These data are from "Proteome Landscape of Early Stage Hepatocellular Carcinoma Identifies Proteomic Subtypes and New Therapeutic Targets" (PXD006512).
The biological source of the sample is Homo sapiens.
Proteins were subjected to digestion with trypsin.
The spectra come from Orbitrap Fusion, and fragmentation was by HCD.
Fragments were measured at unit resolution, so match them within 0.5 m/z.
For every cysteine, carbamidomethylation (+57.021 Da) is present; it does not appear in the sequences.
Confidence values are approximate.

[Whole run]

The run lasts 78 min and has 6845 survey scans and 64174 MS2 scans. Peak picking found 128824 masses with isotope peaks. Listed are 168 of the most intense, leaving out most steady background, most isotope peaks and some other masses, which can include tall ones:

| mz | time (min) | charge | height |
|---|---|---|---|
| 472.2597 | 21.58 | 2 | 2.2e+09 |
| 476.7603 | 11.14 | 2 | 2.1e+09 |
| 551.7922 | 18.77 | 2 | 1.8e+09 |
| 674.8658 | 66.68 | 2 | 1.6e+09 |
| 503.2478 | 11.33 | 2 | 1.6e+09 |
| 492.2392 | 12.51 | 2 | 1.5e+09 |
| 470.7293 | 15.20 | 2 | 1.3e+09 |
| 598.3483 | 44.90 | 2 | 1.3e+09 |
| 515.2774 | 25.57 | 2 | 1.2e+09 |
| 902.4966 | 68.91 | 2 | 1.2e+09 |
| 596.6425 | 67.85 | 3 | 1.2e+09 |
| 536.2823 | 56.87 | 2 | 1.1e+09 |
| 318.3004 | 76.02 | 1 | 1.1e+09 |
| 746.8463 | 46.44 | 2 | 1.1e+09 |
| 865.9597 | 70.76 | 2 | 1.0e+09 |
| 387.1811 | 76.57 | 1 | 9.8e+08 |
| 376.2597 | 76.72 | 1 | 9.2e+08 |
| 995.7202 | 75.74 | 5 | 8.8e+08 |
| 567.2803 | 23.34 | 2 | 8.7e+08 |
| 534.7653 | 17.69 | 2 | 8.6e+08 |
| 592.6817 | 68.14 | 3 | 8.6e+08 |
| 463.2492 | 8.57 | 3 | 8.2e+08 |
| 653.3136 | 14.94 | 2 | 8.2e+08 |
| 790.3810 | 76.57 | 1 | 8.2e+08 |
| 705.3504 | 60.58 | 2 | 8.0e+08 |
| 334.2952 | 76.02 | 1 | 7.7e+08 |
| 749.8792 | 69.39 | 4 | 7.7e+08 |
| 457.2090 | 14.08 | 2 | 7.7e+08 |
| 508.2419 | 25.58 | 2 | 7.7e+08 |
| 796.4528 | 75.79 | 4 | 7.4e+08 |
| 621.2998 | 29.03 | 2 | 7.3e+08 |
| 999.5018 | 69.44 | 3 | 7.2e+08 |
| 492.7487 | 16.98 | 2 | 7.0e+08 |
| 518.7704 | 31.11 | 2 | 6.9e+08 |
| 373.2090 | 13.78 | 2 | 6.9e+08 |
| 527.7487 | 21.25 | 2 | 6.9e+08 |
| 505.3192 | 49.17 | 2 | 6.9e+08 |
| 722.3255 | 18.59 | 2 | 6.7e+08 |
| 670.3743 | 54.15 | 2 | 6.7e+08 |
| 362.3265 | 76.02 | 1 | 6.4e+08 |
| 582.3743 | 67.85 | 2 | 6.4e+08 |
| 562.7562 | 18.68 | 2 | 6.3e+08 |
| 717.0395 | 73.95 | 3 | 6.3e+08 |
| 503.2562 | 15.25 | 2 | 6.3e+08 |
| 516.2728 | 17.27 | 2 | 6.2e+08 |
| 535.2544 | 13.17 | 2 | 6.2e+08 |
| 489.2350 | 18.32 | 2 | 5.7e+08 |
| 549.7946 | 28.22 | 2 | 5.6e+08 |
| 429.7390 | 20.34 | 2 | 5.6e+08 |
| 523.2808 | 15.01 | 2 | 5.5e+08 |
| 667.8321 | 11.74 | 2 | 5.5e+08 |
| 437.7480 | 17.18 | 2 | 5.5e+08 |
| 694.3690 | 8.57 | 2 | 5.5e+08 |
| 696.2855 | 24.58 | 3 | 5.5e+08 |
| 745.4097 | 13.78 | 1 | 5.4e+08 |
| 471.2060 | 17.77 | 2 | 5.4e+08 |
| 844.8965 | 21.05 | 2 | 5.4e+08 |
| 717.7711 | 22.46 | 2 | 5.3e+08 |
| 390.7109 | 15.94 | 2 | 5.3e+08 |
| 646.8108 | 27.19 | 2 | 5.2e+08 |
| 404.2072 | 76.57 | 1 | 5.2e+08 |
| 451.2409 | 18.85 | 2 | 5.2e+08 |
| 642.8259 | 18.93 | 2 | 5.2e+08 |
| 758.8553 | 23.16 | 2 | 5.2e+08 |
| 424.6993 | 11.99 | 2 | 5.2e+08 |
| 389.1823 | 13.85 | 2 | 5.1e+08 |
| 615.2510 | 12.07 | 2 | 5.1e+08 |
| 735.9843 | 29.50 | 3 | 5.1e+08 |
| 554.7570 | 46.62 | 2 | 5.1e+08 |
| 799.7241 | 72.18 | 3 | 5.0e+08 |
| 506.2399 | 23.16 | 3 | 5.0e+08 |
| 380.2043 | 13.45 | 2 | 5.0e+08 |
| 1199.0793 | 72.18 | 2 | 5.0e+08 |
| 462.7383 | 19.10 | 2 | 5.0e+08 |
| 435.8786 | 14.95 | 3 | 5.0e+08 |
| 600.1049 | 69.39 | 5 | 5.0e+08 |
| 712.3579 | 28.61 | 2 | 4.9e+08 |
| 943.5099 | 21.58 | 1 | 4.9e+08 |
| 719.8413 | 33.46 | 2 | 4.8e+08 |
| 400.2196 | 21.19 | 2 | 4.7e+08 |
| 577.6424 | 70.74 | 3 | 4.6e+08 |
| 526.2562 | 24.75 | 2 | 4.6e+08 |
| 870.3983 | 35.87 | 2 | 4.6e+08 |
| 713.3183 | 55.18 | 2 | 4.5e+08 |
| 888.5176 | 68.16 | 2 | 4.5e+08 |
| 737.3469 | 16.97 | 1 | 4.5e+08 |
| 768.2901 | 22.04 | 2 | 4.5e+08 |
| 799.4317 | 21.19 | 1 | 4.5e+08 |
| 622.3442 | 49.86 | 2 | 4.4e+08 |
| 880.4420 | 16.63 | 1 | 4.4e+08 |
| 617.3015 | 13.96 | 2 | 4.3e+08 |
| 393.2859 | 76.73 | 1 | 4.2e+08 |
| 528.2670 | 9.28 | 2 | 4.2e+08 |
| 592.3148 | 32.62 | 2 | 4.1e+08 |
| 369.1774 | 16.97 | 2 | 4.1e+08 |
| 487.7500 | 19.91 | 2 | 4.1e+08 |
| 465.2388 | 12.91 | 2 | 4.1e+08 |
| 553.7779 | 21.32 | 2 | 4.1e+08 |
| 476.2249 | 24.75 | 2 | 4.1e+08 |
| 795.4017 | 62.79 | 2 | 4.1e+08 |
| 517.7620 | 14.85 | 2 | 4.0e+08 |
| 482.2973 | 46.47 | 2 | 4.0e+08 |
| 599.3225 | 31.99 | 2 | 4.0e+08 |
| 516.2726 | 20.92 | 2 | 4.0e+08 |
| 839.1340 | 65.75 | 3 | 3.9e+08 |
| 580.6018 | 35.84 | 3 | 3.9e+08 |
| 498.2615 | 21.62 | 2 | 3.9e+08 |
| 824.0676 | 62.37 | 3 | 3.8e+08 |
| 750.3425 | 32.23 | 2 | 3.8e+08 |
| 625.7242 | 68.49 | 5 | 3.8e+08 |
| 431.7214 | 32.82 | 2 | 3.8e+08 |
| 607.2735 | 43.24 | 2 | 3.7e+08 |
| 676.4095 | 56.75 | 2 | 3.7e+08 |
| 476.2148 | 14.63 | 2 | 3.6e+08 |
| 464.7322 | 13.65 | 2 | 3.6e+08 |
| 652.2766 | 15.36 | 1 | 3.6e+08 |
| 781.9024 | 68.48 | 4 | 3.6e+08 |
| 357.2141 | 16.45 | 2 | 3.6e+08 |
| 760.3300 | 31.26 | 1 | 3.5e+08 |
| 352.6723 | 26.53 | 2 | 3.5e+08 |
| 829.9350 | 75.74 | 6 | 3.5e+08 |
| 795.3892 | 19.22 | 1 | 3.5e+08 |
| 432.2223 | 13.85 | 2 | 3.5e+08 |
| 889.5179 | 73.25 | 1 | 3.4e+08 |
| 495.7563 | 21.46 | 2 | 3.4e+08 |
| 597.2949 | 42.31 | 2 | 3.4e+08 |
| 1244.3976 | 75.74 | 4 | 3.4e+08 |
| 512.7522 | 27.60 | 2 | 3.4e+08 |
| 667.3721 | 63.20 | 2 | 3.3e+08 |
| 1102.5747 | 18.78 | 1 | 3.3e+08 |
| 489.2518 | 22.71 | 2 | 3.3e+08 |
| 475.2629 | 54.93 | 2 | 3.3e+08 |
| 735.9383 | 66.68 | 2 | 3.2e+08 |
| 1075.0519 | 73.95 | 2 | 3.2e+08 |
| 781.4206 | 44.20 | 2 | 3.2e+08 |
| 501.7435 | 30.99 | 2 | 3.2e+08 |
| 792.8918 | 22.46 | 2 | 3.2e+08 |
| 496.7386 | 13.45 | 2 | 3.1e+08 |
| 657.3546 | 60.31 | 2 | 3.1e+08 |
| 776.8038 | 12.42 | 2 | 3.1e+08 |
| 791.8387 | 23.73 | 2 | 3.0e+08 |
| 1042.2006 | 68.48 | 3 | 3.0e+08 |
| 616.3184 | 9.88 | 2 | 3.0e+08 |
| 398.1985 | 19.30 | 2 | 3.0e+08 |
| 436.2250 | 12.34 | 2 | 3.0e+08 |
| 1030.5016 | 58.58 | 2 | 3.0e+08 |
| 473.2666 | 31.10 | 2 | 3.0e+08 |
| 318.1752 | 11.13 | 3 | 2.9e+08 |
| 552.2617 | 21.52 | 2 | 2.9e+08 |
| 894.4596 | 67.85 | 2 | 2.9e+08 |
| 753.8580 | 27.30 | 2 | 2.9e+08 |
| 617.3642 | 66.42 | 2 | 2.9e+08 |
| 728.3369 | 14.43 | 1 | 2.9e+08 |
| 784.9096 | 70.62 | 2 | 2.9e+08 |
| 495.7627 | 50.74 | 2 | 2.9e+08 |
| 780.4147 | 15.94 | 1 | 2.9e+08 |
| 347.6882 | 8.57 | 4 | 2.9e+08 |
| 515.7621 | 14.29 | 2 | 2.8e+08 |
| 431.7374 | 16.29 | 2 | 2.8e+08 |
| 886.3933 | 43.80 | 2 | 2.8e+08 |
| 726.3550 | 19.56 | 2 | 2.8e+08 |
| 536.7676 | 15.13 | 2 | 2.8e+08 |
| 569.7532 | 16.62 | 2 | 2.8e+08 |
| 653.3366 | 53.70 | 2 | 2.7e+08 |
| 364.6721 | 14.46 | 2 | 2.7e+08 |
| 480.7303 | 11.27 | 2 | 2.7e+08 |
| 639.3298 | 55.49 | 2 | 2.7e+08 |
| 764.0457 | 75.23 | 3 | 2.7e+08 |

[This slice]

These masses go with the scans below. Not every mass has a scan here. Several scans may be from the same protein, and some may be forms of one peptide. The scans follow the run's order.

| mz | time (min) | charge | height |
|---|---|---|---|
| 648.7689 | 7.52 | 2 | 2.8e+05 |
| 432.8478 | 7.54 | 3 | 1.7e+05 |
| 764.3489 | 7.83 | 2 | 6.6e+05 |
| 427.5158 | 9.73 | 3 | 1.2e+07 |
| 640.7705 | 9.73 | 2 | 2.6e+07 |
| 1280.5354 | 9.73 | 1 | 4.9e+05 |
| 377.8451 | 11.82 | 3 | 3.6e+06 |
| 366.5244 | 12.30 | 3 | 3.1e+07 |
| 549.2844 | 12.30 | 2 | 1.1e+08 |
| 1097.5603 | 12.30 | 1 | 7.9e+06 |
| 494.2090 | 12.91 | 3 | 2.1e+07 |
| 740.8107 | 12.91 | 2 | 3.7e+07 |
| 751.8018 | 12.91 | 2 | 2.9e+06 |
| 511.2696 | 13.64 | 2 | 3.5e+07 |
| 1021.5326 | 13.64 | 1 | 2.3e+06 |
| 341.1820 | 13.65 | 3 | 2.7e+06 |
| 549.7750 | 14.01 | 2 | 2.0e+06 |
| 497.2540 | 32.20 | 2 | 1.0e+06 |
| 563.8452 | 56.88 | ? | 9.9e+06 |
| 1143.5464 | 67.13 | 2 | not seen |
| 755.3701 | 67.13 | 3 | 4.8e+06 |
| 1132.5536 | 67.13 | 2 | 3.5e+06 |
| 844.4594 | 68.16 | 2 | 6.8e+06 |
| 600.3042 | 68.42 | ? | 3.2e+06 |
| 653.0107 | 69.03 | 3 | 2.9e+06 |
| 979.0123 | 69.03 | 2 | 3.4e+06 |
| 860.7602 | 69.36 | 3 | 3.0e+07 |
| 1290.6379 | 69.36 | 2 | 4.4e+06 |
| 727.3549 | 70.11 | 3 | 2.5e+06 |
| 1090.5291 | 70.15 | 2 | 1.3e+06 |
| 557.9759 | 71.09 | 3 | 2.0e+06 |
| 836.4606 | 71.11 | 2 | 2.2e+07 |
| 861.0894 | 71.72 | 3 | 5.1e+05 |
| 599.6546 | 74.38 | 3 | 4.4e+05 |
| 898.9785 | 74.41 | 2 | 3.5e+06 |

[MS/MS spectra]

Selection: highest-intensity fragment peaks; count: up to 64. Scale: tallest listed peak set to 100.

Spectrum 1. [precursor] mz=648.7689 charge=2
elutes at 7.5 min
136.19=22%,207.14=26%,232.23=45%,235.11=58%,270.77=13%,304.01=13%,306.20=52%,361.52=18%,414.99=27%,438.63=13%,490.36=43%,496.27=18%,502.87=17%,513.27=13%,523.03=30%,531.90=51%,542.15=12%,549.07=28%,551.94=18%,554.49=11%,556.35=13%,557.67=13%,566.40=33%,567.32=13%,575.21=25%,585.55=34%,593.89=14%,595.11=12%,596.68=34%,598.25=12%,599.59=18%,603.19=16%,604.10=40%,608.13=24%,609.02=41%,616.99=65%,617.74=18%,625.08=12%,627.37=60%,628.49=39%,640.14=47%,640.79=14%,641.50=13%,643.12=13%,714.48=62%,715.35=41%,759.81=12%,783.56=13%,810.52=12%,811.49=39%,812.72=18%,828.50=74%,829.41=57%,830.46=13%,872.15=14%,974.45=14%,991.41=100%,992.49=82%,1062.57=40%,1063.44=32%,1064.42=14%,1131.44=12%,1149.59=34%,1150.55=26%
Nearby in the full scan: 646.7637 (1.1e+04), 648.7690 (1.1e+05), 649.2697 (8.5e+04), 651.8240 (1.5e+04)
Top candidate: M(+15.99)SAYNSHEEGR (confident, 99%)
Fragment assignments:
232.23  y_2 +GR
490.36  y_4 +EE
627.37  y_5 +H
714.48  y_6 +S
828.50  y_7 +N
414.99  y_7²⁺
991.41  y_8 +Y
496.27  y_8²⁺
1062.57  y_9 +A
531.90  y_9²⁺
1149.59  y_10 +S
235.11  b_2 +M(+15.99)S
306.20  b_3 +A
974.45  y_8-NH3
207.14  a_2
640.14  prec-H2O²⁺
136.19  imm(Y)
1063.44  y_9 isotope
1150.55  y_10 isotope

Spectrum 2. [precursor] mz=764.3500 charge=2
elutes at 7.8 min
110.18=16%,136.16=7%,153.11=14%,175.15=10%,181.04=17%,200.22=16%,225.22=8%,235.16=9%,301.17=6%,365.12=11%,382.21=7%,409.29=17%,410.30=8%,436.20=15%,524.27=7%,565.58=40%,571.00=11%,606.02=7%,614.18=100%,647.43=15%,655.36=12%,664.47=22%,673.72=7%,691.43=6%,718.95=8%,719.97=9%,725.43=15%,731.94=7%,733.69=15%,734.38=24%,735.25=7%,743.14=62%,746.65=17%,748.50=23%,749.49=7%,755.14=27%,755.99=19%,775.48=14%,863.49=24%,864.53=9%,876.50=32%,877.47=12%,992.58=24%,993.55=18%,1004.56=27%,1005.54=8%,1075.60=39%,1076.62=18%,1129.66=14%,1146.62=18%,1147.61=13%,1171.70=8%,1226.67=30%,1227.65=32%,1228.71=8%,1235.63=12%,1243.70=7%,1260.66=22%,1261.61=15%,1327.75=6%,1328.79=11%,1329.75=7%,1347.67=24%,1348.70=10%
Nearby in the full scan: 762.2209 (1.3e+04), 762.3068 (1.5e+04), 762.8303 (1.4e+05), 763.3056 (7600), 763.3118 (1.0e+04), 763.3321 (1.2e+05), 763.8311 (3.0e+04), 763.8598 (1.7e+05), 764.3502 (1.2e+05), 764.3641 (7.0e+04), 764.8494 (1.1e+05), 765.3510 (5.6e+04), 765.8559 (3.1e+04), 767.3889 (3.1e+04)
Top candidate: none found

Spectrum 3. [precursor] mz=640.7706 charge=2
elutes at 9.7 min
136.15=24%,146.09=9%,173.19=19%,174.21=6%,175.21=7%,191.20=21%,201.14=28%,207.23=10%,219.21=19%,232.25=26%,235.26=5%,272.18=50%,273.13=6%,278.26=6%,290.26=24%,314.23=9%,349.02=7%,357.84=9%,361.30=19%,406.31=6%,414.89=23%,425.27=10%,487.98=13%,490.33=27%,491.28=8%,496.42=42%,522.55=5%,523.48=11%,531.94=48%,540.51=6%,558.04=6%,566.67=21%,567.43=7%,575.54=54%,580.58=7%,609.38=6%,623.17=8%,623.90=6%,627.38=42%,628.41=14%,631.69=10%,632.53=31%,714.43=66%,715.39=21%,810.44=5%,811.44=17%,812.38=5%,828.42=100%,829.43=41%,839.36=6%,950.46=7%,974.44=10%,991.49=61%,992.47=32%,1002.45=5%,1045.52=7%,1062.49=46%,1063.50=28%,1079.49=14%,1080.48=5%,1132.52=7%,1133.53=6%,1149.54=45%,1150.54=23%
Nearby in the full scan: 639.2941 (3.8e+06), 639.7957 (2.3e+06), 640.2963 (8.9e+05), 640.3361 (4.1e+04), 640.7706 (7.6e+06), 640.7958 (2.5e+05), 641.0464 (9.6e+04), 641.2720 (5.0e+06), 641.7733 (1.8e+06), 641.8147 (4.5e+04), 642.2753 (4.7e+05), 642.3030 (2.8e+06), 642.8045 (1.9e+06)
Against scan 1, this peptide measures about 16.00 Da lighter. Shared peaks include that scan's y_6, y_7, y_7²⁺, y_8, y_8²⁺, y_9, y_9²⁺ and y_10. Moved by the same mass: scan 1's b_2 to 219.21, b_3 to 290.26.
Top candidate: MSAYNSHEEGR (confident, 99%)
Fragment assignments:
175.21  y_1 +R
232.25  y_2 +G
361.30  y_3 +E
490.33  y_4 +E
627.38  y_5 +H
314.23  y_5²⁺
714.43  y_6 +S
357.84  y_6²⁺
828.42  y_7 +N
414.89  y_7²⁺
991.49  y_8 +Y
496.42  y_8²⁺
1062.49  y_9 +A
531.94  y_9²⁺
1149.54  y_10 +S
575.54  y_10²⁺
219.21  b_2 +MS
290.26  b_3 +A
609.38  y_5-H2O
810.44  y_7-H2O
811.44  y_7-NH3
974.44  y_8-NH3
1045.52  y_9-NH3
1132.52  y_10-NH3
201.14  b_2-H2O
272.18  b_3-H2O
191.20  a_2
425.27  a_4
631.69  prec-H2O²⁺
136.15  imm(Y)
491.28  y_4 isotope
628.41  y_5 isotope
715.39  y_6 isotope
812.38  y_7-NH3 isotope
829.43  y_7 isotope
992.47  y_8 isotope
1063.50  y_9 isotope
1133.53  y_10-NH3 isotope
1150.54  y_10 isotope

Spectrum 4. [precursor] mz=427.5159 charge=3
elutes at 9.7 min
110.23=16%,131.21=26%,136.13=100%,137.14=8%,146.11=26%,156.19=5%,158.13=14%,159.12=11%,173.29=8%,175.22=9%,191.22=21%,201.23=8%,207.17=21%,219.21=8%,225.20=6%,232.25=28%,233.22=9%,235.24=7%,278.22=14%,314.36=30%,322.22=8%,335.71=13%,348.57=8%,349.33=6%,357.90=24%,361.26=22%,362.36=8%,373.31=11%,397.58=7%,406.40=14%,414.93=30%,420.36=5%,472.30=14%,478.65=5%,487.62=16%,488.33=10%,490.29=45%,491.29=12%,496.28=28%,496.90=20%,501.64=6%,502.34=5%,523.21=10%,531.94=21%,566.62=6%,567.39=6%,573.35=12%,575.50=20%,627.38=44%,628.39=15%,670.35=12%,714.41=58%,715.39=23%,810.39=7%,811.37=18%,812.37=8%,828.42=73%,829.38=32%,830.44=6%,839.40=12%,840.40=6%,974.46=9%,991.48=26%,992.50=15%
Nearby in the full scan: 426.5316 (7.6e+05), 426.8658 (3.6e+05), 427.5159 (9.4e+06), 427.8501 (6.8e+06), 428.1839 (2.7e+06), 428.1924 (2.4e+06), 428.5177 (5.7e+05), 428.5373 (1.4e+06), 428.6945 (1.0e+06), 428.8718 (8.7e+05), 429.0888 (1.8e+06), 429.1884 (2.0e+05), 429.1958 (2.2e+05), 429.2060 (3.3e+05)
Same neutral mass as scan 3, at another charge and at about the same time. Recurring here: that scan's y_6, y_6²⁺, y_7, y_7²⁺, y_8, y_8²⁺, y_9²⁺ and y_10²⁺.
Top candidate: MSAYNSHEEGR (confident, 99%)
Fragment assignments:
175.22  y_1 +R
232.25  y_2 +G
361.26  y_3 +E
490.29  y_4 +E
627.38  y_5 +H
314.36  y_5²⁺
714.41  y_6 +S
357.90  y_6²⁺
828.42  y_7 +N
414.93  y_7²⁺
991.48  y_8 +Y
496.28  y_8²⁺
531.94  y_9²⁺ +A
575.50  y_10²⁺ +S
219.21  b_2 +MS
567.39  b_5 +AYN
158.13  y_1-NH3
472.30  y_4-H2O
810.39  y_7-H2O
811.37  y_7-NH3
974.46  y_8-NH3
201.23  b_2-H2O
191.22  a_2
110.23  imm(H)
136.13  imm(Y)
491.29  y_4 isotope
628.39  y_5 isotope
715.39  y_6 isotope
812.37  y_7-NH3 isotope
829.38  y_7 isotope
992.50  y_8 isotope

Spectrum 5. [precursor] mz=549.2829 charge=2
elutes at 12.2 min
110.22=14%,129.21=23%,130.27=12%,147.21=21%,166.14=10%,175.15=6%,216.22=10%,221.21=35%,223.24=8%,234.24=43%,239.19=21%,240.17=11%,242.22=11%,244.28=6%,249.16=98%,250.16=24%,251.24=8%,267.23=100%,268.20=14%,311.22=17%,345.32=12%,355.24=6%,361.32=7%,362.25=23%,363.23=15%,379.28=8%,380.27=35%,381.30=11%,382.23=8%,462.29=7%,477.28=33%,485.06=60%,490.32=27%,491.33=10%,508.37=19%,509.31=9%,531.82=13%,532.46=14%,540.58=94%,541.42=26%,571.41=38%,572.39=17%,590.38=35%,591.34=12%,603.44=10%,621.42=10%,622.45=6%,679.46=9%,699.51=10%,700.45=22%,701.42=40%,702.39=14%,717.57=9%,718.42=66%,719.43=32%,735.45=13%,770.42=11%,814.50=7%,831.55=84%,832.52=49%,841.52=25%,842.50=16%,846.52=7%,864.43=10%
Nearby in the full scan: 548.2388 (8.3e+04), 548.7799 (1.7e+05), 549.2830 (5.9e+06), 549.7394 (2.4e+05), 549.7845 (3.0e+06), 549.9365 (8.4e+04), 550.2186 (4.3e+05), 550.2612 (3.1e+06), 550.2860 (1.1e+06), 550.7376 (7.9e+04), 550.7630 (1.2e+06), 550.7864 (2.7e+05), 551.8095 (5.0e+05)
Top candidate: EHIQLNESK (confident, 99%)
Fragment assignments:
147.21  y_1 +K
234.24  y_2 +S
363.23  y_3 +E
477.28  y_4 +N
590.38  y_5 +L
718.42  y_6 +Q
831.55  y_7 +I
485.06  y_8²⁺ +H
267.23  b_2 +EH
380.27  b_3 +I
508.37  b_4 +Q
621.42  b_5 +L
735.45  b_6 +N
864.43  b_7 +E
129.21  y_1-H2O
216.22  y_2-H2O
700.45  y_6-H2O
814.50  y_7-NH3
249.16  b_2-H2O
362.25  b_3-H2O
490.32  b_4-H2O
603.44  b_5-H2O
846.52  b_7-H2O
239.19  a_2
540.58  prec-H2O²⁺
110.22  imm(H)
381.30  b_3 isotope
591.34  y_5 isotope
719.43  y_6 isotope
832.52  y_7 isotope

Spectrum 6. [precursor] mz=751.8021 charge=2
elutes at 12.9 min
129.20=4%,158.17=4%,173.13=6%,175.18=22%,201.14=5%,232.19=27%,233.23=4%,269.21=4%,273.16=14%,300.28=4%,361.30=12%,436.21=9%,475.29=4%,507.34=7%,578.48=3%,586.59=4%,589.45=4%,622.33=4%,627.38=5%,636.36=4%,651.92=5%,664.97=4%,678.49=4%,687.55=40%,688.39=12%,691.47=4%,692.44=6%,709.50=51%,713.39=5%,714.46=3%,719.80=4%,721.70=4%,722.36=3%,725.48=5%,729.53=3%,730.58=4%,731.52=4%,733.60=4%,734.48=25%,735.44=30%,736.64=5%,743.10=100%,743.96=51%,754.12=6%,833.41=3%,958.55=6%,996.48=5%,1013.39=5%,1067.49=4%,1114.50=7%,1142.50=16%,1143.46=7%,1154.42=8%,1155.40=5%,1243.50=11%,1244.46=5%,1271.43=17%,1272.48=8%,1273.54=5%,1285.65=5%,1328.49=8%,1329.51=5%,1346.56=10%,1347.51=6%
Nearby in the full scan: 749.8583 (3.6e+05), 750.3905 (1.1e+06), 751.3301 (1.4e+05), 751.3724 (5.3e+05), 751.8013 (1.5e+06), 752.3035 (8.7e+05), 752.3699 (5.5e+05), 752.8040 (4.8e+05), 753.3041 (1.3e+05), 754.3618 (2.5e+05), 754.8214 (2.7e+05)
Against scan 3, this peptide measures about 222.06 Da heavier. Shared peaks include that scan's y_1, y_2 and y_3.
Top candidate: EAMSAYNSHEEGR and a sodium ion in place of a proton (+21.982 Da), position not fixed by the fragments (probable, 90%)
Fragment assignments:
175.18  y_1 +R
232.19  y_2 +G
361.30  y_3 +E
1013.39  y_8
507.34  y_8²⁺
651.92  y_11²⁺ +MSA
687.55  y_12²⁺ +A
201.14  b_2 +EA
1142.50  b_10
1271.43  b_11 +E
1328.49  b_12 +G
158.17  y_1-NH3
833.41  y_7-NH3
996.48  y_8-NH3
1067.49  y_9-NH3
1154.42  y_10-NH3
173.13  a_2
1114.50  a_10
1243.50  a_11
743.10  prec-H2O²⁺
1143.46  b_10 isotope
1155.40  y_10-NH3 isotope
1272.48  b_11 isotope
1329.51  b_12 isotope

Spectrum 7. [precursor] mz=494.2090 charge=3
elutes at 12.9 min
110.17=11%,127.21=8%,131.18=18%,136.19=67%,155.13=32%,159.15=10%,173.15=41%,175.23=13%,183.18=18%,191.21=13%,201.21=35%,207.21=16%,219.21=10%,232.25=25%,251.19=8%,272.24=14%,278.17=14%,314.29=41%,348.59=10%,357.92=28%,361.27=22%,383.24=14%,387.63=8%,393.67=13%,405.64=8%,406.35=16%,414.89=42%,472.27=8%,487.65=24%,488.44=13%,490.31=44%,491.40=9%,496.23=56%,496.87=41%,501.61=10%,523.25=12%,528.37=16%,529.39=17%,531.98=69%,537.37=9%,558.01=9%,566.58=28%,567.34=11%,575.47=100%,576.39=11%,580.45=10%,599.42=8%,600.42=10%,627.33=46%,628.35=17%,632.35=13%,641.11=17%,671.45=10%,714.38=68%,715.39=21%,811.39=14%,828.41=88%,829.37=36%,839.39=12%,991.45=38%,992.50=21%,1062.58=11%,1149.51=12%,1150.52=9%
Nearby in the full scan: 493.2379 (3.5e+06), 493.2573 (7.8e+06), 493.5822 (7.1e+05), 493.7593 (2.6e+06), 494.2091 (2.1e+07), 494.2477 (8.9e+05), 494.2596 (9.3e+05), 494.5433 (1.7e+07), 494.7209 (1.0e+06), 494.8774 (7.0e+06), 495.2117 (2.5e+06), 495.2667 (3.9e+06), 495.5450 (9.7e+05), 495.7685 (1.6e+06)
Compared with scan 6, the neutral mass is about 21.98 Da lighter. Shared peaks include that scan's b_2, y_1, y_2 and y_3. Shifted by that mass, divided by the ion's charge: scan 6's y_11²⁺ to 641.11.
Top candidate: EAMSAYNSHEEGR (confident, 99%)
Fragment assignments:
175.23  y_1 +R
232.25  y_2 +G
361.27  y_3 +E
627.33  y_5 +HE
314.29  y_5²⁺
714.38  y_6 +S
357.92  y_6²⁺
828.41  y_7 +N
414.89  y_7²⁺
1062.58  y_9 +AY
531.98  y_9²⁺
1149.51  y_10 +S
575.47  y_10²⁺
641.11  y_11²⁺ +M
201.21  b_2 +EA
811.39  y_7-NH3
183.18  b_2-H2O
173.15  a_2
472.27  b_5-H2O or y_4-H2O
490.31  y_4 or b_5
496.23  b_9²⁺ or y_8²⁺
991.45  y_8 or b_9
110.17  imm(H)
136.19  imm(Y)
628.35  y_5 isotope
715.39  y_6 isotope
829.37  y_7 isotope
1150.52  y_10 isotope

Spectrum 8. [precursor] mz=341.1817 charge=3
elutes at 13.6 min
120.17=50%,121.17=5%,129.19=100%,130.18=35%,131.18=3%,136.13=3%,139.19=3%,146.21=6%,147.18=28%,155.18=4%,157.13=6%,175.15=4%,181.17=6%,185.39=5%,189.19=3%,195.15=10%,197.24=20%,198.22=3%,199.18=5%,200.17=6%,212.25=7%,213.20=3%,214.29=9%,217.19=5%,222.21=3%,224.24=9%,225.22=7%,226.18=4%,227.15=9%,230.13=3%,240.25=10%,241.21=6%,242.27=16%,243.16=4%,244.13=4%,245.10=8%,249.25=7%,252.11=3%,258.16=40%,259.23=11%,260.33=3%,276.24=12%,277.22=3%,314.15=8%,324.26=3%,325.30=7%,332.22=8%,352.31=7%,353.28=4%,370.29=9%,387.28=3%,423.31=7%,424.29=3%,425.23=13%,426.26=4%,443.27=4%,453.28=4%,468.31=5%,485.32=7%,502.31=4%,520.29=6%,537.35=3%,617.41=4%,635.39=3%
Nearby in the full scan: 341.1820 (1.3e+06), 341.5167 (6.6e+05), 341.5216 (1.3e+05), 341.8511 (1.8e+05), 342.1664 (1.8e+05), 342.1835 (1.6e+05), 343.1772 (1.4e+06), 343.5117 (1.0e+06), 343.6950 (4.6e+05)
Top candidate: KIQDNFEK (confident, 99%)
Fragment assignments:
147.18  y_1 +K
276.24  y_2 +E
423.31  y_3 +F
537.35  y_4 +N
242.27  b_2 +KI
370.29  b_3 +Q
485.32  b_4 +D
129.19  y_1-H2O
258.16  y_2-H2O
224.24  b_2-H2O
352.31  b_3-H2O
214.29  a_2
120.17  imm(F)

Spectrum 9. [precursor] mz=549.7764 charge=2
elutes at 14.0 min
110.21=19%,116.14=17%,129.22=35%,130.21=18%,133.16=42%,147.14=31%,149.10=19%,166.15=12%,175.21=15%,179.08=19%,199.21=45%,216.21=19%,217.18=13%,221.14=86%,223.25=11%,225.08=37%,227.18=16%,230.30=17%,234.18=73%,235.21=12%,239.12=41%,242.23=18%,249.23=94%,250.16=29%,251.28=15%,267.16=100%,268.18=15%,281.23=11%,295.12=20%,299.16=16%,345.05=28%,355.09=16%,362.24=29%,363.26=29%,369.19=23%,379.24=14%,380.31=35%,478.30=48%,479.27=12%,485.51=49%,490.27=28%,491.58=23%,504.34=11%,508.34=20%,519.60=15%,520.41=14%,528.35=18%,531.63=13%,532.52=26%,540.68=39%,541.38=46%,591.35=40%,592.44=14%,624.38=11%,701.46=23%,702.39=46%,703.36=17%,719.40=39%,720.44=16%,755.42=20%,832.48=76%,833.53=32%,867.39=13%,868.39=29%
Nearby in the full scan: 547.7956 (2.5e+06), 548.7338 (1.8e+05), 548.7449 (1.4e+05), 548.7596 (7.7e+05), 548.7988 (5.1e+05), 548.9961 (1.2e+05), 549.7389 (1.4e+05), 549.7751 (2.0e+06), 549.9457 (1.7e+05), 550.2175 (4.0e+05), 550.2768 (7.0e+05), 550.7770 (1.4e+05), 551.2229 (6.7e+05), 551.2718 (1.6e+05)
Relative to scan 5, the neutral mass is about 0.99 Da heavier. Shared peaks include scan 5's b_2, b_3, b_4, y_1, y_2, y_3 and y_8²⁺.
Top candidate: EHIQLN(+0.98)ESK (confident, 99%)
Fragment assignments:
147.14  y_1 +K
234.18  y_2 +S
363.26  y_3 +E
478.30  y_4 +N(+0.98)
591.35  y_5 +L
719.40  y_6 +Q
832.48  y_7 +I
485.51  y_8²⁺ +H
267.16  b_2 +EH
380.31  b_3 +I
508.34  b_4 +Q
129.22  y_1-H2O
216.21  y_2-H2O
249.23  b_2-H2O
362.24  b_3-H2O
490.27  b_4-H2O
239.12  a_2
540.68  prec-H2O²⁺
110.21  imm(H)
479.27  y_4 isotope
592.44  y_5 isotope
720.44  y_6 isotope
833.53  y_7 isotope

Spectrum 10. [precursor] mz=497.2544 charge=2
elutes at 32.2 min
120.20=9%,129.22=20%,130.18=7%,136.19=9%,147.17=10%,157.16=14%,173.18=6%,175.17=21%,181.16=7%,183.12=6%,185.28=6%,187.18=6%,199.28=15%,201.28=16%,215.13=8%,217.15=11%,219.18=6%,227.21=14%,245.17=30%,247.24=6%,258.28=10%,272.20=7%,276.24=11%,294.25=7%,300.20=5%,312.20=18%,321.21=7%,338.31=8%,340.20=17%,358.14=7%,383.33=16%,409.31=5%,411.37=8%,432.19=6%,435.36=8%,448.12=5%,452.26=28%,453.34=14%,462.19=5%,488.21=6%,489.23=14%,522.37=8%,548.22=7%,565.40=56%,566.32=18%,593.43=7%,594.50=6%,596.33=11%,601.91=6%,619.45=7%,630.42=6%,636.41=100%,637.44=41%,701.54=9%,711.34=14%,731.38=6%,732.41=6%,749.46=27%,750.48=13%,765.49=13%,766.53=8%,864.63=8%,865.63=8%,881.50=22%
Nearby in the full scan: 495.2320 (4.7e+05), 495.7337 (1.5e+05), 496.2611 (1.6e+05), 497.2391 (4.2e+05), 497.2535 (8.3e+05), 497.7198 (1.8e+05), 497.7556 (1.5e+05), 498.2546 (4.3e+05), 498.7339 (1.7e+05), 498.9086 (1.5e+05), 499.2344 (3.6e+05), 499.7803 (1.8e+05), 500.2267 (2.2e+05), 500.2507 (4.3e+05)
Top candidate: EDIALNYR (confident, 99%)
Fragment assignments:
175.17  y_1 +R
338.31  y_2 +Y
452.26  y_3 +N
565.40  y_4 +L
636.41  y_5 +A
749.46  y_6 +I
864.63  y_7 +D
245.17  b_2 +ED
358.14  b_3 +I
157.16  y_1-H2O
321.21  y_2-NH3
619.45  y_5-NH3
732.41  y_6-NH3
227.21  b_2-H2O
340.20  b_3-H2O
411.37  b_4-H2O
217.15  a_2
136.19  imm(Y)
566.32  y_4 isotope
637.44  y_5 isotope
750.48  y_6 isotope

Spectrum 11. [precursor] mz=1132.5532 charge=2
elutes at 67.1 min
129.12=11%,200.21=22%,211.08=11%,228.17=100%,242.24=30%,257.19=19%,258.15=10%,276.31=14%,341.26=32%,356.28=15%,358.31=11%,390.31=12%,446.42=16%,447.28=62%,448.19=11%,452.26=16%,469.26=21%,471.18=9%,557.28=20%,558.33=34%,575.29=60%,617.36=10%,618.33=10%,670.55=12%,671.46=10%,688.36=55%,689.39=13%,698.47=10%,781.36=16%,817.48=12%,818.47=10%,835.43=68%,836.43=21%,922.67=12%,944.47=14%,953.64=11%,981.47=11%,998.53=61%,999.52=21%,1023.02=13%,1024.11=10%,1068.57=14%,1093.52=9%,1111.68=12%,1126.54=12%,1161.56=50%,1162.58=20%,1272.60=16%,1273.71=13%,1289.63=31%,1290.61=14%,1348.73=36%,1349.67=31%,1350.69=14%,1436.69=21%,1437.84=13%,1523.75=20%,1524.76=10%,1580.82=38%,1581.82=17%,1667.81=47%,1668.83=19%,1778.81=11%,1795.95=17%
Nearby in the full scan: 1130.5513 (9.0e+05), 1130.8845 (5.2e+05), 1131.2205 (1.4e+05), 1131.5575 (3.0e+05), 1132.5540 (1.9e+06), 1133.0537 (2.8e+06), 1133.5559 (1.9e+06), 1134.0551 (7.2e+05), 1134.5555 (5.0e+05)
Top candidate: LNLQQSGSFQYYFLQGNEK (confident, 99%)
Fragment assignments:
276.31  y_2 +EK
390.31  y_3 +N
447.28  y_4 +G
575.29  y_5 +Q
688.36  y_6 +L
835.43  y_7 +F
998.53  y_8 +Y
1161.56  y_9 +Y
1289.63  y_10 +Q
1436.69  y_11 +F
1523.75  y_12 +S
1580.82  y_13 +G
1667.81  y_14 +S
1795.95  y_15 +Q
228.17  b_2 +LN
341.26  b_3 +L
469.26  b_4 +Q
129.12  y_1-H2O
557.28  y_5-H2O
817.48  y_7-H2O
981.47  y_8-NH3
1272.60  y_10-NH3
1778.81  y_15-NH3
953.64  y_16-H2O²⁺
211.08  b_2-NH3
452.26  b_4-NH3
200.21  a_2
448.19  y_4 isotope
689.39  y_6 isotope
836.43  y_7 isotope
999.52  y_8 isotope
1162.58  y_9 isotope
1273.71  y_10-NH3 isotope
1290.61  y_10 isotope
1437.84  y_11 isotope
1524.76  y_12 isotope
1581.82  y_13 isotope
1668.83  y_14 isotope

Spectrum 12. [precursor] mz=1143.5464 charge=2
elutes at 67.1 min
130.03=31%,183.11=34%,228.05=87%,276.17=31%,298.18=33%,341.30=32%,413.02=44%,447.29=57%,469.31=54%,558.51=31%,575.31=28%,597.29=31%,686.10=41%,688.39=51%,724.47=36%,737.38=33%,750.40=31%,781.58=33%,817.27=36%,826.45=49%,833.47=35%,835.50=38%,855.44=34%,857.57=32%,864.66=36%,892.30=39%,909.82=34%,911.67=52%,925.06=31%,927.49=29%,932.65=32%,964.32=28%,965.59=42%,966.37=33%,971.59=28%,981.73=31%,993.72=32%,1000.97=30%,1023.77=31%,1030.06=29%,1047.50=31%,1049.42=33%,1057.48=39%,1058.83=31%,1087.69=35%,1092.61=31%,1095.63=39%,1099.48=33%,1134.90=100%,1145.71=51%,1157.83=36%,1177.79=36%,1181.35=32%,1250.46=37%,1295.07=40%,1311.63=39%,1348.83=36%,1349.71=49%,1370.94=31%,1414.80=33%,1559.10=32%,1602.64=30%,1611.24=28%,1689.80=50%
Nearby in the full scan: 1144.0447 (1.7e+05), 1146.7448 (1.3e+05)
Top candidate: no peptide assigned

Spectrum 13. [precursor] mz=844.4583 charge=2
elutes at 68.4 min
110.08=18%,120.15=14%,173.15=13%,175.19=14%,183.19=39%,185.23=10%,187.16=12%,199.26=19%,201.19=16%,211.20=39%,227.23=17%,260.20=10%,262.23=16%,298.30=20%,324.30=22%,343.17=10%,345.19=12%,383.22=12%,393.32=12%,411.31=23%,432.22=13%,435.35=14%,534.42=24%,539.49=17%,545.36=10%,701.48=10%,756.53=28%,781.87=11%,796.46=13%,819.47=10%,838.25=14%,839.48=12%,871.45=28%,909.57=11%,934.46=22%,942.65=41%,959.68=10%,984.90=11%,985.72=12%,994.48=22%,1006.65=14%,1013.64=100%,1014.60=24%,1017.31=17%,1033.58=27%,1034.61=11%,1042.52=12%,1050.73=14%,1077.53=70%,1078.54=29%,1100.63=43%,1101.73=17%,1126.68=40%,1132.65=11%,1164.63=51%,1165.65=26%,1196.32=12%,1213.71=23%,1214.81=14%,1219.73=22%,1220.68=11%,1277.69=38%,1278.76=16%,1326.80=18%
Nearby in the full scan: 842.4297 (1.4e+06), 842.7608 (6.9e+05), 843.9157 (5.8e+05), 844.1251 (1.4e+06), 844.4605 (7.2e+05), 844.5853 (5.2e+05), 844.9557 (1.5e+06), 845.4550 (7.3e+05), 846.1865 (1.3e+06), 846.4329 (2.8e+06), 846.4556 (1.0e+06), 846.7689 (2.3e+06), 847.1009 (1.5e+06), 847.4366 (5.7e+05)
Top candidate: SLPILSPALM(+15.99)DVPYR (confident, 99%)
Fragment assignments:
175.19  y_1 +R
435.35  y_3 +PY
534.42  y_4 +V
796.46  y_6 +M(+15.99)D
909.57  y_7 +L
1077.53  y_9 +PA
539.49  y_9²⁺
1164.63  y_10 +S
1277.69  y_11 +L
201.19  b_2 +SL
298.30  b_3 +P
411.31  b_4 +I
183.19  b_2-H2O
393.32  b_4-H2O
173.15  a_2
383.22  a_4
1126.68  a_11
1078.54  y_9 isotope
1165.65  y_10 isotope
1278.76  y_11 isotope

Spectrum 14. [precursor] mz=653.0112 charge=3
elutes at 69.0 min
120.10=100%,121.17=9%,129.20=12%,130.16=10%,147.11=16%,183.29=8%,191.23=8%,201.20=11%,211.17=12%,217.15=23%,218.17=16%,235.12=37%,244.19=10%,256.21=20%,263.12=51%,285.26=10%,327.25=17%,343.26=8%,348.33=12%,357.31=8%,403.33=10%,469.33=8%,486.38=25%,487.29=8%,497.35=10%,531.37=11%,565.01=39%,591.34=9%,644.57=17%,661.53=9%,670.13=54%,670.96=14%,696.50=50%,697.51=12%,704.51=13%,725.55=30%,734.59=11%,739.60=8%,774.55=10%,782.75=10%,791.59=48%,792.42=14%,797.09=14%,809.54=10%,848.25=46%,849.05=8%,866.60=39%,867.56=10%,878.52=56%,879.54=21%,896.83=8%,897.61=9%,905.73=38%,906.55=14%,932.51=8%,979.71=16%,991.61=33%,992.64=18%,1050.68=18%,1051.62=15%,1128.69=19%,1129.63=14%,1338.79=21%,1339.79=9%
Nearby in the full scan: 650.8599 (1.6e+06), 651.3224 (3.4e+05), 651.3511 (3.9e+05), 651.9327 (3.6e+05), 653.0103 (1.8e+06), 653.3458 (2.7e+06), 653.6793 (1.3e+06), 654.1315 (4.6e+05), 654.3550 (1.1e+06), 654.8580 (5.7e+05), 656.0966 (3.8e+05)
Top candidate: FDLNEPLHLSFLQNAAK (confident, 99%)
Fragment assignments:
147.11  y_1 +K
218.17  y_2 +A
403.33  y_4 +NA
531.37  y_5 +Q
878.52  y_8 +SFL
991.61  y_9 +L
1128.69  y_10 +H
565.01  y_10²⁺
1338.79  y_12 +PL
670.13  y_12²⁺
734.59  y_13²⁺ +E
848.25  y_15²⁺ +LN
905.73  y_16²⁺ +D
263.12  b_2 +FD
129.20  y_1-H2O
201.20  y_2-NH3
774.55  y_7-NH3
725.55  y_13-H2O²⁺
235.12  a_2
348.33  a_3
591.34  a_5
791.59  y_14²⁺ or y_7
120.10  imm(F)
879.54  y_8 isotope
992.64  y_9 isotope
1129.63  y_10 isotope
1339.79  y_12 isotope

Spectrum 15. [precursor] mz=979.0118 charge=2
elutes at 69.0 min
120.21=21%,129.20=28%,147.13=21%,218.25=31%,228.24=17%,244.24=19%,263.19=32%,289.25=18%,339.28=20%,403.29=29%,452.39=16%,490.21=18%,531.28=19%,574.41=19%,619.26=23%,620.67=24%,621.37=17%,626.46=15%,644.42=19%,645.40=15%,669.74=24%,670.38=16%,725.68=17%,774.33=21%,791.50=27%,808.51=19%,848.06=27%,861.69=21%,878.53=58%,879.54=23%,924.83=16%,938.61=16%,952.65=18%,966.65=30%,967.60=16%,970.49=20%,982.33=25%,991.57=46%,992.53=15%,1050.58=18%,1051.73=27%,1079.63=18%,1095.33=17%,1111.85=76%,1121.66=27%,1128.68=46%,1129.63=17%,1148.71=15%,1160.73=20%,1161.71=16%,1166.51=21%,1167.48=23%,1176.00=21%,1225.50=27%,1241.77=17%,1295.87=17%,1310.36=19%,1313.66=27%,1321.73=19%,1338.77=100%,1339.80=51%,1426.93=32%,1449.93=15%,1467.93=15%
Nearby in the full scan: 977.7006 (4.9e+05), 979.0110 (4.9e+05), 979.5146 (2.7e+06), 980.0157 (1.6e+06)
Same neutral mass as scan 14, at another charge and at about the same time. Recurring here: scan 14's y_2, y_4, y_5, y_8, y_9, y_10, y_12 and y_15²⁺.
Top candidate: FDLNEPLHLSFLQNAAK (confident, 99%)
Fragment assignments:
147.13  y_1 +K
218.25  y_2 +A
289.25  y_3 +A
403.29  y_4 +N
531.28  y_5 +Q
644.42  y_6 +L
791.50  y_7 +F
878.53  y_8 +S
991.57  y_9 +L
1128.68  y_10 +H
1241.77  y_11 +L
621.37  y_11²⁺
1338.77  y_12 +P
1467.93  y_13 +E
848.06  y_15²⁺ +LN
263.19  b_2 +FD
490.21  b_4 +LN
619.26  b_5 +E
966.65  b_8 +PLH
1079.63  b_9 +L
1166.51  b_10 +S
1313.66  b_11 +F
1426.93  b_12 +L
129.20  y_1-H2O
626.46  y_6-H2O
1148.71  b_10-H2O
879.54  y_8 isotope
967.60  b_8 isotope
992.53  y_9 isotope
1129.63  y_10 isotope
1339.80  y_12 isotope

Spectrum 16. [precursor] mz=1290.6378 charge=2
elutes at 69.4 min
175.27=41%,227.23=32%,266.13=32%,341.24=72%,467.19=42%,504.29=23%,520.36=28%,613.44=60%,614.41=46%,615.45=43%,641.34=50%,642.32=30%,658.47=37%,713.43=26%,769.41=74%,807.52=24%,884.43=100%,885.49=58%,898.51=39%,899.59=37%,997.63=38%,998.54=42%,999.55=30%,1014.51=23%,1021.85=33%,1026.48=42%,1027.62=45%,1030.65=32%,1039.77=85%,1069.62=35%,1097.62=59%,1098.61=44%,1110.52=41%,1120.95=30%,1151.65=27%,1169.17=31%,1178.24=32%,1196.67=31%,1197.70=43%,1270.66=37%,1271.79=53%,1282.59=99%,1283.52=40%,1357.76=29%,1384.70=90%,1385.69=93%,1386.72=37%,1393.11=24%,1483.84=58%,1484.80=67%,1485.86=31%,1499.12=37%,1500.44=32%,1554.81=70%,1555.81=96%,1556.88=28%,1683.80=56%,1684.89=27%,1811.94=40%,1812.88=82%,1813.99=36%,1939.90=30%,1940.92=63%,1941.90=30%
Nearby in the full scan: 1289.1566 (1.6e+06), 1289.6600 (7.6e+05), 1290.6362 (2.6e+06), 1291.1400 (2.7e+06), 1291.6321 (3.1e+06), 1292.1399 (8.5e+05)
Top candidate: LINYHQEQAVNCLLGNVFYER (confident, 99%)
Fragment assignments:
175.27  y_1 +R
467.19  y_3 +YE
713.43  y_5 +VF
884.43  y_7 +GN
997.63  y_8 +L
1110.52  y_9 +L
1270.66  y_10 +C
1384.70  y_11 +N
1483.84  y_12 +V
1554.81  y_13 +A
1811.94  y_15 +EQ
1939.90  y_16 +Q
227.23  b_2 +LI
341.24  b_3 +N
504.29  b_4 +Y
641.34  b_5 +H
769.41  b_6 +Q
898.51  b_7 +E
1026.48  b_8 +Q
1097.62  b_9 +A
1196.67  b_10 +V
998.54  a_8
885.49  y_7 isotope
1098.61  b_9 isotope
1385.69  y_11 isotope
1484.80  y_12 isotope

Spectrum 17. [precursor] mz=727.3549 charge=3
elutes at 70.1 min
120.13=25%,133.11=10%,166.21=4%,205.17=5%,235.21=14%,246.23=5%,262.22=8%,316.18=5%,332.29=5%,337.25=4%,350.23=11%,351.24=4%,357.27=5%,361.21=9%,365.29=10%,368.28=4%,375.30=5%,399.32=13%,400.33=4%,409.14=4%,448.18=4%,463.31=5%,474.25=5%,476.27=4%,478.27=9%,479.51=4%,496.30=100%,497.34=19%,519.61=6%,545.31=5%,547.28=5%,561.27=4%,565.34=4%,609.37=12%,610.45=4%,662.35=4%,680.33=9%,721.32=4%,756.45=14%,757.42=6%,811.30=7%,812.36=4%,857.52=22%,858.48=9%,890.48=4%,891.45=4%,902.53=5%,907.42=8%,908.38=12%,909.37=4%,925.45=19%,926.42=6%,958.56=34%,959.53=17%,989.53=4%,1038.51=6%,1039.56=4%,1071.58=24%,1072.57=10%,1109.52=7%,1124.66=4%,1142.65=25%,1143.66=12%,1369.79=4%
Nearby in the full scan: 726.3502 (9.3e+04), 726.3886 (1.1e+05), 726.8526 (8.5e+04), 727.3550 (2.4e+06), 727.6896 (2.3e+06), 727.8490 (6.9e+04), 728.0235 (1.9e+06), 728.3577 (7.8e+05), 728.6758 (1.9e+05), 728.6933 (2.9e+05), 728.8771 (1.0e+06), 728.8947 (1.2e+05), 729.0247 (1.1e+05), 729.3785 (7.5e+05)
Top candidate: FGCTVDMNIALTTFIPHDK (confident, 99%)
Fragment assignments:
262.22  y_2 +DK
399.32  y_3 +H
496.30  y_4 +P
609.37  y_5 +I
756.45  y_6 +F
857.52  y_7 +T
958.56  y_8 +T
1071.58  y_9 +L
1142.65  y_10 +A
1369.79  y_12 +NI
205.17  b_2 +FG
365.29  b_3 +C
565.34  b_5 +TV
680.33  b_6 +D
811.30  b_7 +M
925.45  b_8 +N
1038.51  b_9 +I
1109.52  b_10 +A
891.45  b_16²⁺
478.27  y_4-H2O
1124.66  y_10-H2O
448.18  b_4-H2O
547.28  b_5-H2O
907.42  b_8-H2O
337.25  a_3
908.38  b_8-NH3 or y_16²⁺
120.13  imm(F)
400.33  y_3 isotope
497.34  y_4 isotope
610.45  y_5 isotope
757.42  y_6 isotope
812.36  b_7 isotope
858.48  y_7 isotope
926.42  b_8 isotope
959.53  y_8 isotope
1039.56  b_9 isotope
1072.57  y_9 isotope
1143.66  y_10 isotope

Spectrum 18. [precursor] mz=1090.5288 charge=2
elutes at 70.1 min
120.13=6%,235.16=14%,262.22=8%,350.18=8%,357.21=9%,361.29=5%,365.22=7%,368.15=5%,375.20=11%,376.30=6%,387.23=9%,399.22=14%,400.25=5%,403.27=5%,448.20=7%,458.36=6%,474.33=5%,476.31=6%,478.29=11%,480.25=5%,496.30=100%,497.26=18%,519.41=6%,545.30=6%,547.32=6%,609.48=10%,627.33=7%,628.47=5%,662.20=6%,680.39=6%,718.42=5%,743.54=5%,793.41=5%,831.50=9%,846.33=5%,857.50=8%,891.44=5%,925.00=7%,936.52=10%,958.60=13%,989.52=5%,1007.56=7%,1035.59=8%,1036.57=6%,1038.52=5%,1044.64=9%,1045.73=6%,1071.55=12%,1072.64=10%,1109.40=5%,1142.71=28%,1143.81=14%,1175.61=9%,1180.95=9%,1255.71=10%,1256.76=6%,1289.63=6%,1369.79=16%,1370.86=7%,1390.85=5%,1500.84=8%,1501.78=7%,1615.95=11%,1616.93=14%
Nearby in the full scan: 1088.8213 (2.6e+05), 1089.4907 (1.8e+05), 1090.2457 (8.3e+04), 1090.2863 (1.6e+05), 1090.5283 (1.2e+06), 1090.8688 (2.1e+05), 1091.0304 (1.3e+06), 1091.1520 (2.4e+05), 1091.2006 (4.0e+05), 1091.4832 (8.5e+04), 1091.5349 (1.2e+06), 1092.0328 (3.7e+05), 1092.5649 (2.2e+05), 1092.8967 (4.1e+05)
Same neutral mass as scan 17, at another charge and at about the same time. Recurring here: that scan's y_3, y_4, y_5, y_7, y_8, y_9, y_10 and y_12.
Top candidate: FGCTVDMNIALTTFIPHDK (confident, 99%)
Fragment assignments:
262.22  y_2 +DK
399.22  y_3 +H
496.30  y_4 +P
609.48  y_5 +I
857.50  y_7 +TF
958.60  y_8 +T
1071.55  y_9 +L
1142.71  y_10 +A
1255.71  y_11 +I
1369.79  y_12 +N
1500.84  y_13 +M
1615.95  y_14 +D
365.22  b_3 +FGC
680.39  b_6 +TVD
1038.52  b_9 +MNI
1109.40  b_10 +A
478.29  y_4-H2O
448.20  b_4-H2O
547.32  b_5-H2O
662.20  b_6-H2O
793.41  b_7-H2O
400.25  y_3 isotope
497.26  y_4 isotope
1072.64  y_9 isotope
1143.81  y_10 isotope
1256.76  y_11 isotope
1370.86  y_12 isotope
1501.78  y_13 isotope

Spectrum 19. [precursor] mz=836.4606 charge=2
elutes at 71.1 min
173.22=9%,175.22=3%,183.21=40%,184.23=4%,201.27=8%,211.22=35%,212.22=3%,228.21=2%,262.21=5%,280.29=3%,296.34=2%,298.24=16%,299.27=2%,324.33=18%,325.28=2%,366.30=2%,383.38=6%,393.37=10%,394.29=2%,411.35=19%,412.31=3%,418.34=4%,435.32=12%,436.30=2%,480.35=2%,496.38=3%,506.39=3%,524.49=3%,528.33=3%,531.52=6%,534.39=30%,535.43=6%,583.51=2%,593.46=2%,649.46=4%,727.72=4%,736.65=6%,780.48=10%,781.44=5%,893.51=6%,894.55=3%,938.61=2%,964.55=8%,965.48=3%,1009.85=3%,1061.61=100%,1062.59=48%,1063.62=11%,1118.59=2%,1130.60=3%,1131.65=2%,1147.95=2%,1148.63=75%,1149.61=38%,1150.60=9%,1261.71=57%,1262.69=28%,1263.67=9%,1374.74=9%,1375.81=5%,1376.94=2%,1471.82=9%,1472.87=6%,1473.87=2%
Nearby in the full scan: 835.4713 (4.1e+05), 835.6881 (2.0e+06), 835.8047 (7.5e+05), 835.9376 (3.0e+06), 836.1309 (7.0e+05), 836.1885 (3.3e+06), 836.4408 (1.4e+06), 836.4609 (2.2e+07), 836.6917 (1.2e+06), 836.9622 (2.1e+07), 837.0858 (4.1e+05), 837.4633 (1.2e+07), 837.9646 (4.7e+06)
Relative to scan 13, this peptide measures about 16.00 Da lighter. Recurring here: scan 13's b_2, b_3, b_4, y_1, y_3 and y_4. Shifted by that mass, divided by the ion's charge: that scan's y_6 to 780.48, y_7 to 893.51, y_9 to 1061.61, y_9²⁺ to 531.52, y_10 to 1148.63.
Top candidate: SLPILSPALMDVPYR (confident, 99%)
Fragment assignments:
175.22  y_1 +R
435.32  y_3 +PY
534.39  y_4 +V
649.46  y_5 +D
780.48  y_6 +M
893.51  y_7 +L
964.55  y_8 +A
1061.61  y_9 +P
531.52  y_9²⁺
1148.63  y_10 +S
1261.71  y_11 +L
1374.74  y_12 +I
1471.82  y_13 +P
736.65  y_13²⁺
201.27  b_2 +SL
298.24  b_3 +P
411.35  b_4 +I
524.49  b_5 +L
418.34  y_3-NH3
1130.60  y_10-H2O
183.21  b_2-H2O
280.29  b_3-H2O
393.37  b_4-H2O
506.39  b_5-H2O
593.46  b_6-H2O
173.22  a_2
383.38  a_4
496.38  a_5
583.51  a_6
412.31  b_4 isotope
436.30  y_3 isotope
535.43  y_4 isotope
781.44  y_6 isotope
894.55  y_7 isotope
965.48  y_8 isotope
1062.59  y_9 isotope
1149.61  y_10 isotope
1262.69  y_11 isotope
1375.81  y_12 isotope
1472.87  y_13 isotope

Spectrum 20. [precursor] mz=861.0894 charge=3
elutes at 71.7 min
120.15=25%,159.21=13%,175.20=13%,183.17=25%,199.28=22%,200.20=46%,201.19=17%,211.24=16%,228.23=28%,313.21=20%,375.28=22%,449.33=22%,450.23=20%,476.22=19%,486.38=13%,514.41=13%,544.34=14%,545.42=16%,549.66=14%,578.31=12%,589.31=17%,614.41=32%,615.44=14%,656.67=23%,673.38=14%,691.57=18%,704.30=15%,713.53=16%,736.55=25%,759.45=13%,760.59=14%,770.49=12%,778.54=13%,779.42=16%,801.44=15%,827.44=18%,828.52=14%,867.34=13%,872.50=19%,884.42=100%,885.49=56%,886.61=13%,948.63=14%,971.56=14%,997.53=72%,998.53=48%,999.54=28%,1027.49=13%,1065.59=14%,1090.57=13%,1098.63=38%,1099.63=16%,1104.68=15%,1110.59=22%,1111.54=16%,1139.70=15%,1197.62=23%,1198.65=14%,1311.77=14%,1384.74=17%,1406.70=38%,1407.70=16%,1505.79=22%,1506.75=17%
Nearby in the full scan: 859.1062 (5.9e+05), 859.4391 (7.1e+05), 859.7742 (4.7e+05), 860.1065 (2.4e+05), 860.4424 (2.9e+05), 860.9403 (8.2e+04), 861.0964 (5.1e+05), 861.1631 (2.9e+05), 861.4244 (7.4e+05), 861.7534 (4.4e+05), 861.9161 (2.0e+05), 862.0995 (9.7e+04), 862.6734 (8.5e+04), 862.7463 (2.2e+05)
Top candidate: LIN(+0.98)YHQEQAVNCLLGNVFYER (possible, 45%) or LINYHQ(+0.98)EQAVNCLLGNVFYER (unlikely, 10%)
Localization is not certain.
Fragment assignments for the first candidate:
175.20  y_1 +R
614.41  y_4 +FYE
713.53  y_5 +V
827.44  y_6 +N
884.42  y_7 +G
997.53  y_8 +L
1110.59  y_9 +L
1384.74  y_11 +NC
770.49  b_6
1027.49  b_8 +EQ
514.41  b_8²⁺
1098.63  b_9 +A
1197.62  b_10 +V
1311.77  b_11 +N
656.67  b_11²⁺
736.55  b_12²⁺ +C
1139.70  b_19²⁺
449.33  y_3-H2O
199.28  a_2
120.15  imm(F)
615.44  y_4 isotope
885.49  y_7 isotope
998.53  y_8 isotope
1099.63  b_9 isotope
1111.54  y_9 isotope
1198.65  b_10 isotope

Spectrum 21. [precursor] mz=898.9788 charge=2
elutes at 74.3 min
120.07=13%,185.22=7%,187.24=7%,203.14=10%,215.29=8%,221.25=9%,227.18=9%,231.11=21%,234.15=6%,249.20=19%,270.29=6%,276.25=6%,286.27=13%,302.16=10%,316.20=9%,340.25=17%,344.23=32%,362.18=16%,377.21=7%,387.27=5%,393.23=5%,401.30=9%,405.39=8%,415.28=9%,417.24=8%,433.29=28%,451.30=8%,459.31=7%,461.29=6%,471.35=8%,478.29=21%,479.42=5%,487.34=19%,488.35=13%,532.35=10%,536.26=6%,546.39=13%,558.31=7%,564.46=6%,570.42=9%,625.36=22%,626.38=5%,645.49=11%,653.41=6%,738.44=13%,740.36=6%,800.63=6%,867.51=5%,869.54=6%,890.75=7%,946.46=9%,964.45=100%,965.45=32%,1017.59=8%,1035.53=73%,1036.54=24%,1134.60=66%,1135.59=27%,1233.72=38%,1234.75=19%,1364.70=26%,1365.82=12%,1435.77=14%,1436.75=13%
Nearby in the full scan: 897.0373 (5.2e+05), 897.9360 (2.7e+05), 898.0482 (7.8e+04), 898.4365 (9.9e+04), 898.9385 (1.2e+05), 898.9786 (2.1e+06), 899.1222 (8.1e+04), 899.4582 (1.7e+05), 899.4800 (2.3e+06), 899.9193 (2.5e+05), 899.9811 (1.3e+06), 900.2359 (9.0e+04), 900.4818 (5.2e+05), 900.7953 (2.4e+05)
Top candidate: FTIAMVVAPELFTTEK (confident, 99%)
Fragment assignments:
276.25  y_2 +EK
377.21  y_3 +T
478.29  y_4 +T
625.36  y_5 +F
738.44  y_6 +L
867.51  y_7 +E
964.45  y_8 +P
1035.53  y_9 +A
1134.60  y_10 +V
1233.72  y_11 +V
1364.70  y_12 +M
1435.77  y_13 +A
249.20  b_2 +FT
362.18  b_3 +I
433.29  b_4 +A
564.46  b_5 +M
461.29  y_4-NH3
946.46  y_8-H2O
1017.59  y_9-H2O
231.11  b_2-H2O
344.23  b_3-H2O
415.28  b_4-H2O
546.39  b_5-H2O
645.49  b_6-H2O
221.25  a_2
405.39  a_4
536.26  a_5
479.42  y_4 isotope
626.38  y_5 isotope
965.45  y_8 isotope
1036.54  y_9 isotope
1135.59  y_10 isotope
1234.75  y_11 isotope
1365.82  y_12 isotope
1436.75  y_13 isotope

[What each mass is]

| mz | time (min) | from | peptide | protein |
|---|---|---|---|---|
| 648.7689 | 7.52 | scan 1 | M(+15.99)SAYNSHEEGR | AGL |
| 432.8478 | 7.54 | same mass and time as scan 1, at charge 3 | M(+15.99)SAYNSHEEGR | AGL |
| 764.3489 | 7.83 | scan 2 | unlabelled | - |
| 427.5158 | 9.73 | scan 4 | MSAYNSHEEGR | AGL |
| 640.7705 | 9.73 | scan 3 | MSAYNSHEEGR | AGL |
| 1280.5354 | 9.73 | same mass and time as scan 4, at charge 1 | MSAYNSHEEGR | AGL |
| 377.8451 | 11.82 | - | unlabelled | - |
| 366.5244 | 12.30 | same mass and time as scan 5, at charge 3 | EHIQLNESK | AGL |
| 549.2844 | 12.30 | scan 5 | EHIQLNESK | AGL |
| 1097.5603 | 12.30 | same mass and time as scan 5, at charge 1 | EHIQLNESK | AGL |
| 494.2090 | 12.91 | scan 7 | EAMSAYNSHEEGR | AGL |
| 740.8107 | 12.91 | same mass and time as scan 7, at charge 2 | EAMSAYNSHEEGR | AGL |
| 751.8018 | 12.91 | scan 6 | EAMSAYNSHEEGR + a sodium ion in place of a proton (+21.982 Da) (site open) | AGL |
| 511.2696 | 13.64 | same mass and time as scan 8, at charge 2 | KIQDNFEK | AGL |
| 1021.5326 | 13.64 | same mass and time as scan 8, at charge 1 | KIQDNFEK | AGL |
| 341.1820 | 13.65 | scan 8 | KIQDNFEK | AGL |
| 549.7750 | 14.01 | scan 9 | EHIQLN(+0.98)ESK | AGL |
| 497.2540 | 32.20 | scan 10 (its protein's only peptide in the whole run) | EDIALNYR | NCF4 (rests on one peptide) |
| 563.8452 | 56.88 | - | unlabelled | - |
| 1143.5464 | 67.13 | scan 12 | unlabelled | - |
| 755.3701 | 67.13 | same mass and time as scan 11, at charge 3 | LNLQQSGSFQYYFLQGNEK | AGL |
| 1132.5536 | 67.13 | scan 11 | LNLQQSGSFQYYFLQGNEK | AGL |
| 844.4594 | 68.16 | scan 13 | SLPILSPALM(+15.99)DVPYR | AGL |
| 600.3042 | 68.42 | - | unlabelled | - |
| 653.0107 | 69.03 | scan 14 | FDLNEPLHLSFLQNAAK | UBA6 |
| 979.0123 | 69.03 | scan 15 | FDLNEPLHLSFLQNAAK | UBA6 |
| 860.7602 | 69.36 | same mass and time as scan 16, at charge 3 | LINYHQEQAVNCLLGNVFYER | AGL |
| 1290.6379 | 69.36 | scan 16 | LINYHQEQAVNCLLGNVFYER | AGL |
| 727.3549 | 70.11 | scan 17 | FGCTVDMNIALTTFIPHDK | AGL |
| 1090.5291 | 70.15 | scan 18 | FGCTVDMNIALTTFIPHDK | AGL |
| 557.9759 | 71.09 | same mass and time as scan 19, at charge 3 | SLPILSPALMDVPYR | AGL |
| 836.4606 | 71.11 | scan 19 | SLPILSPALMDVPYR | AGL |
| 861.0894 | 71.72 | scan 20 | LIN(+0.98)YHQEQAVNCLLGNVFYER (only a guess) | AGL, if the peptide is right |
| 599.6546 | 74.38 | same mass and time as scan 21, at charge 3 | FTIAMVVAPELFTTEK | AGL |
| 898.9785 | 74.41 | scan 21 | FTIAMVVAPELFTTEK | AGL |

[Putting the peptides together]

- Scans 1, 3, 4, 5, 6, 7, 8, 9, 11, 13, 16, 17, 18, 19 and 21: 9 peptides of Glycogen debranching enzyme (AGL, P35573). These scans cover residues 83-101, 344-362, 388-408, 579-591, 808-816, 1055-1069, 1330-1337 and 1381-1396 of its 1532 residues. Scan 20 may belong here too.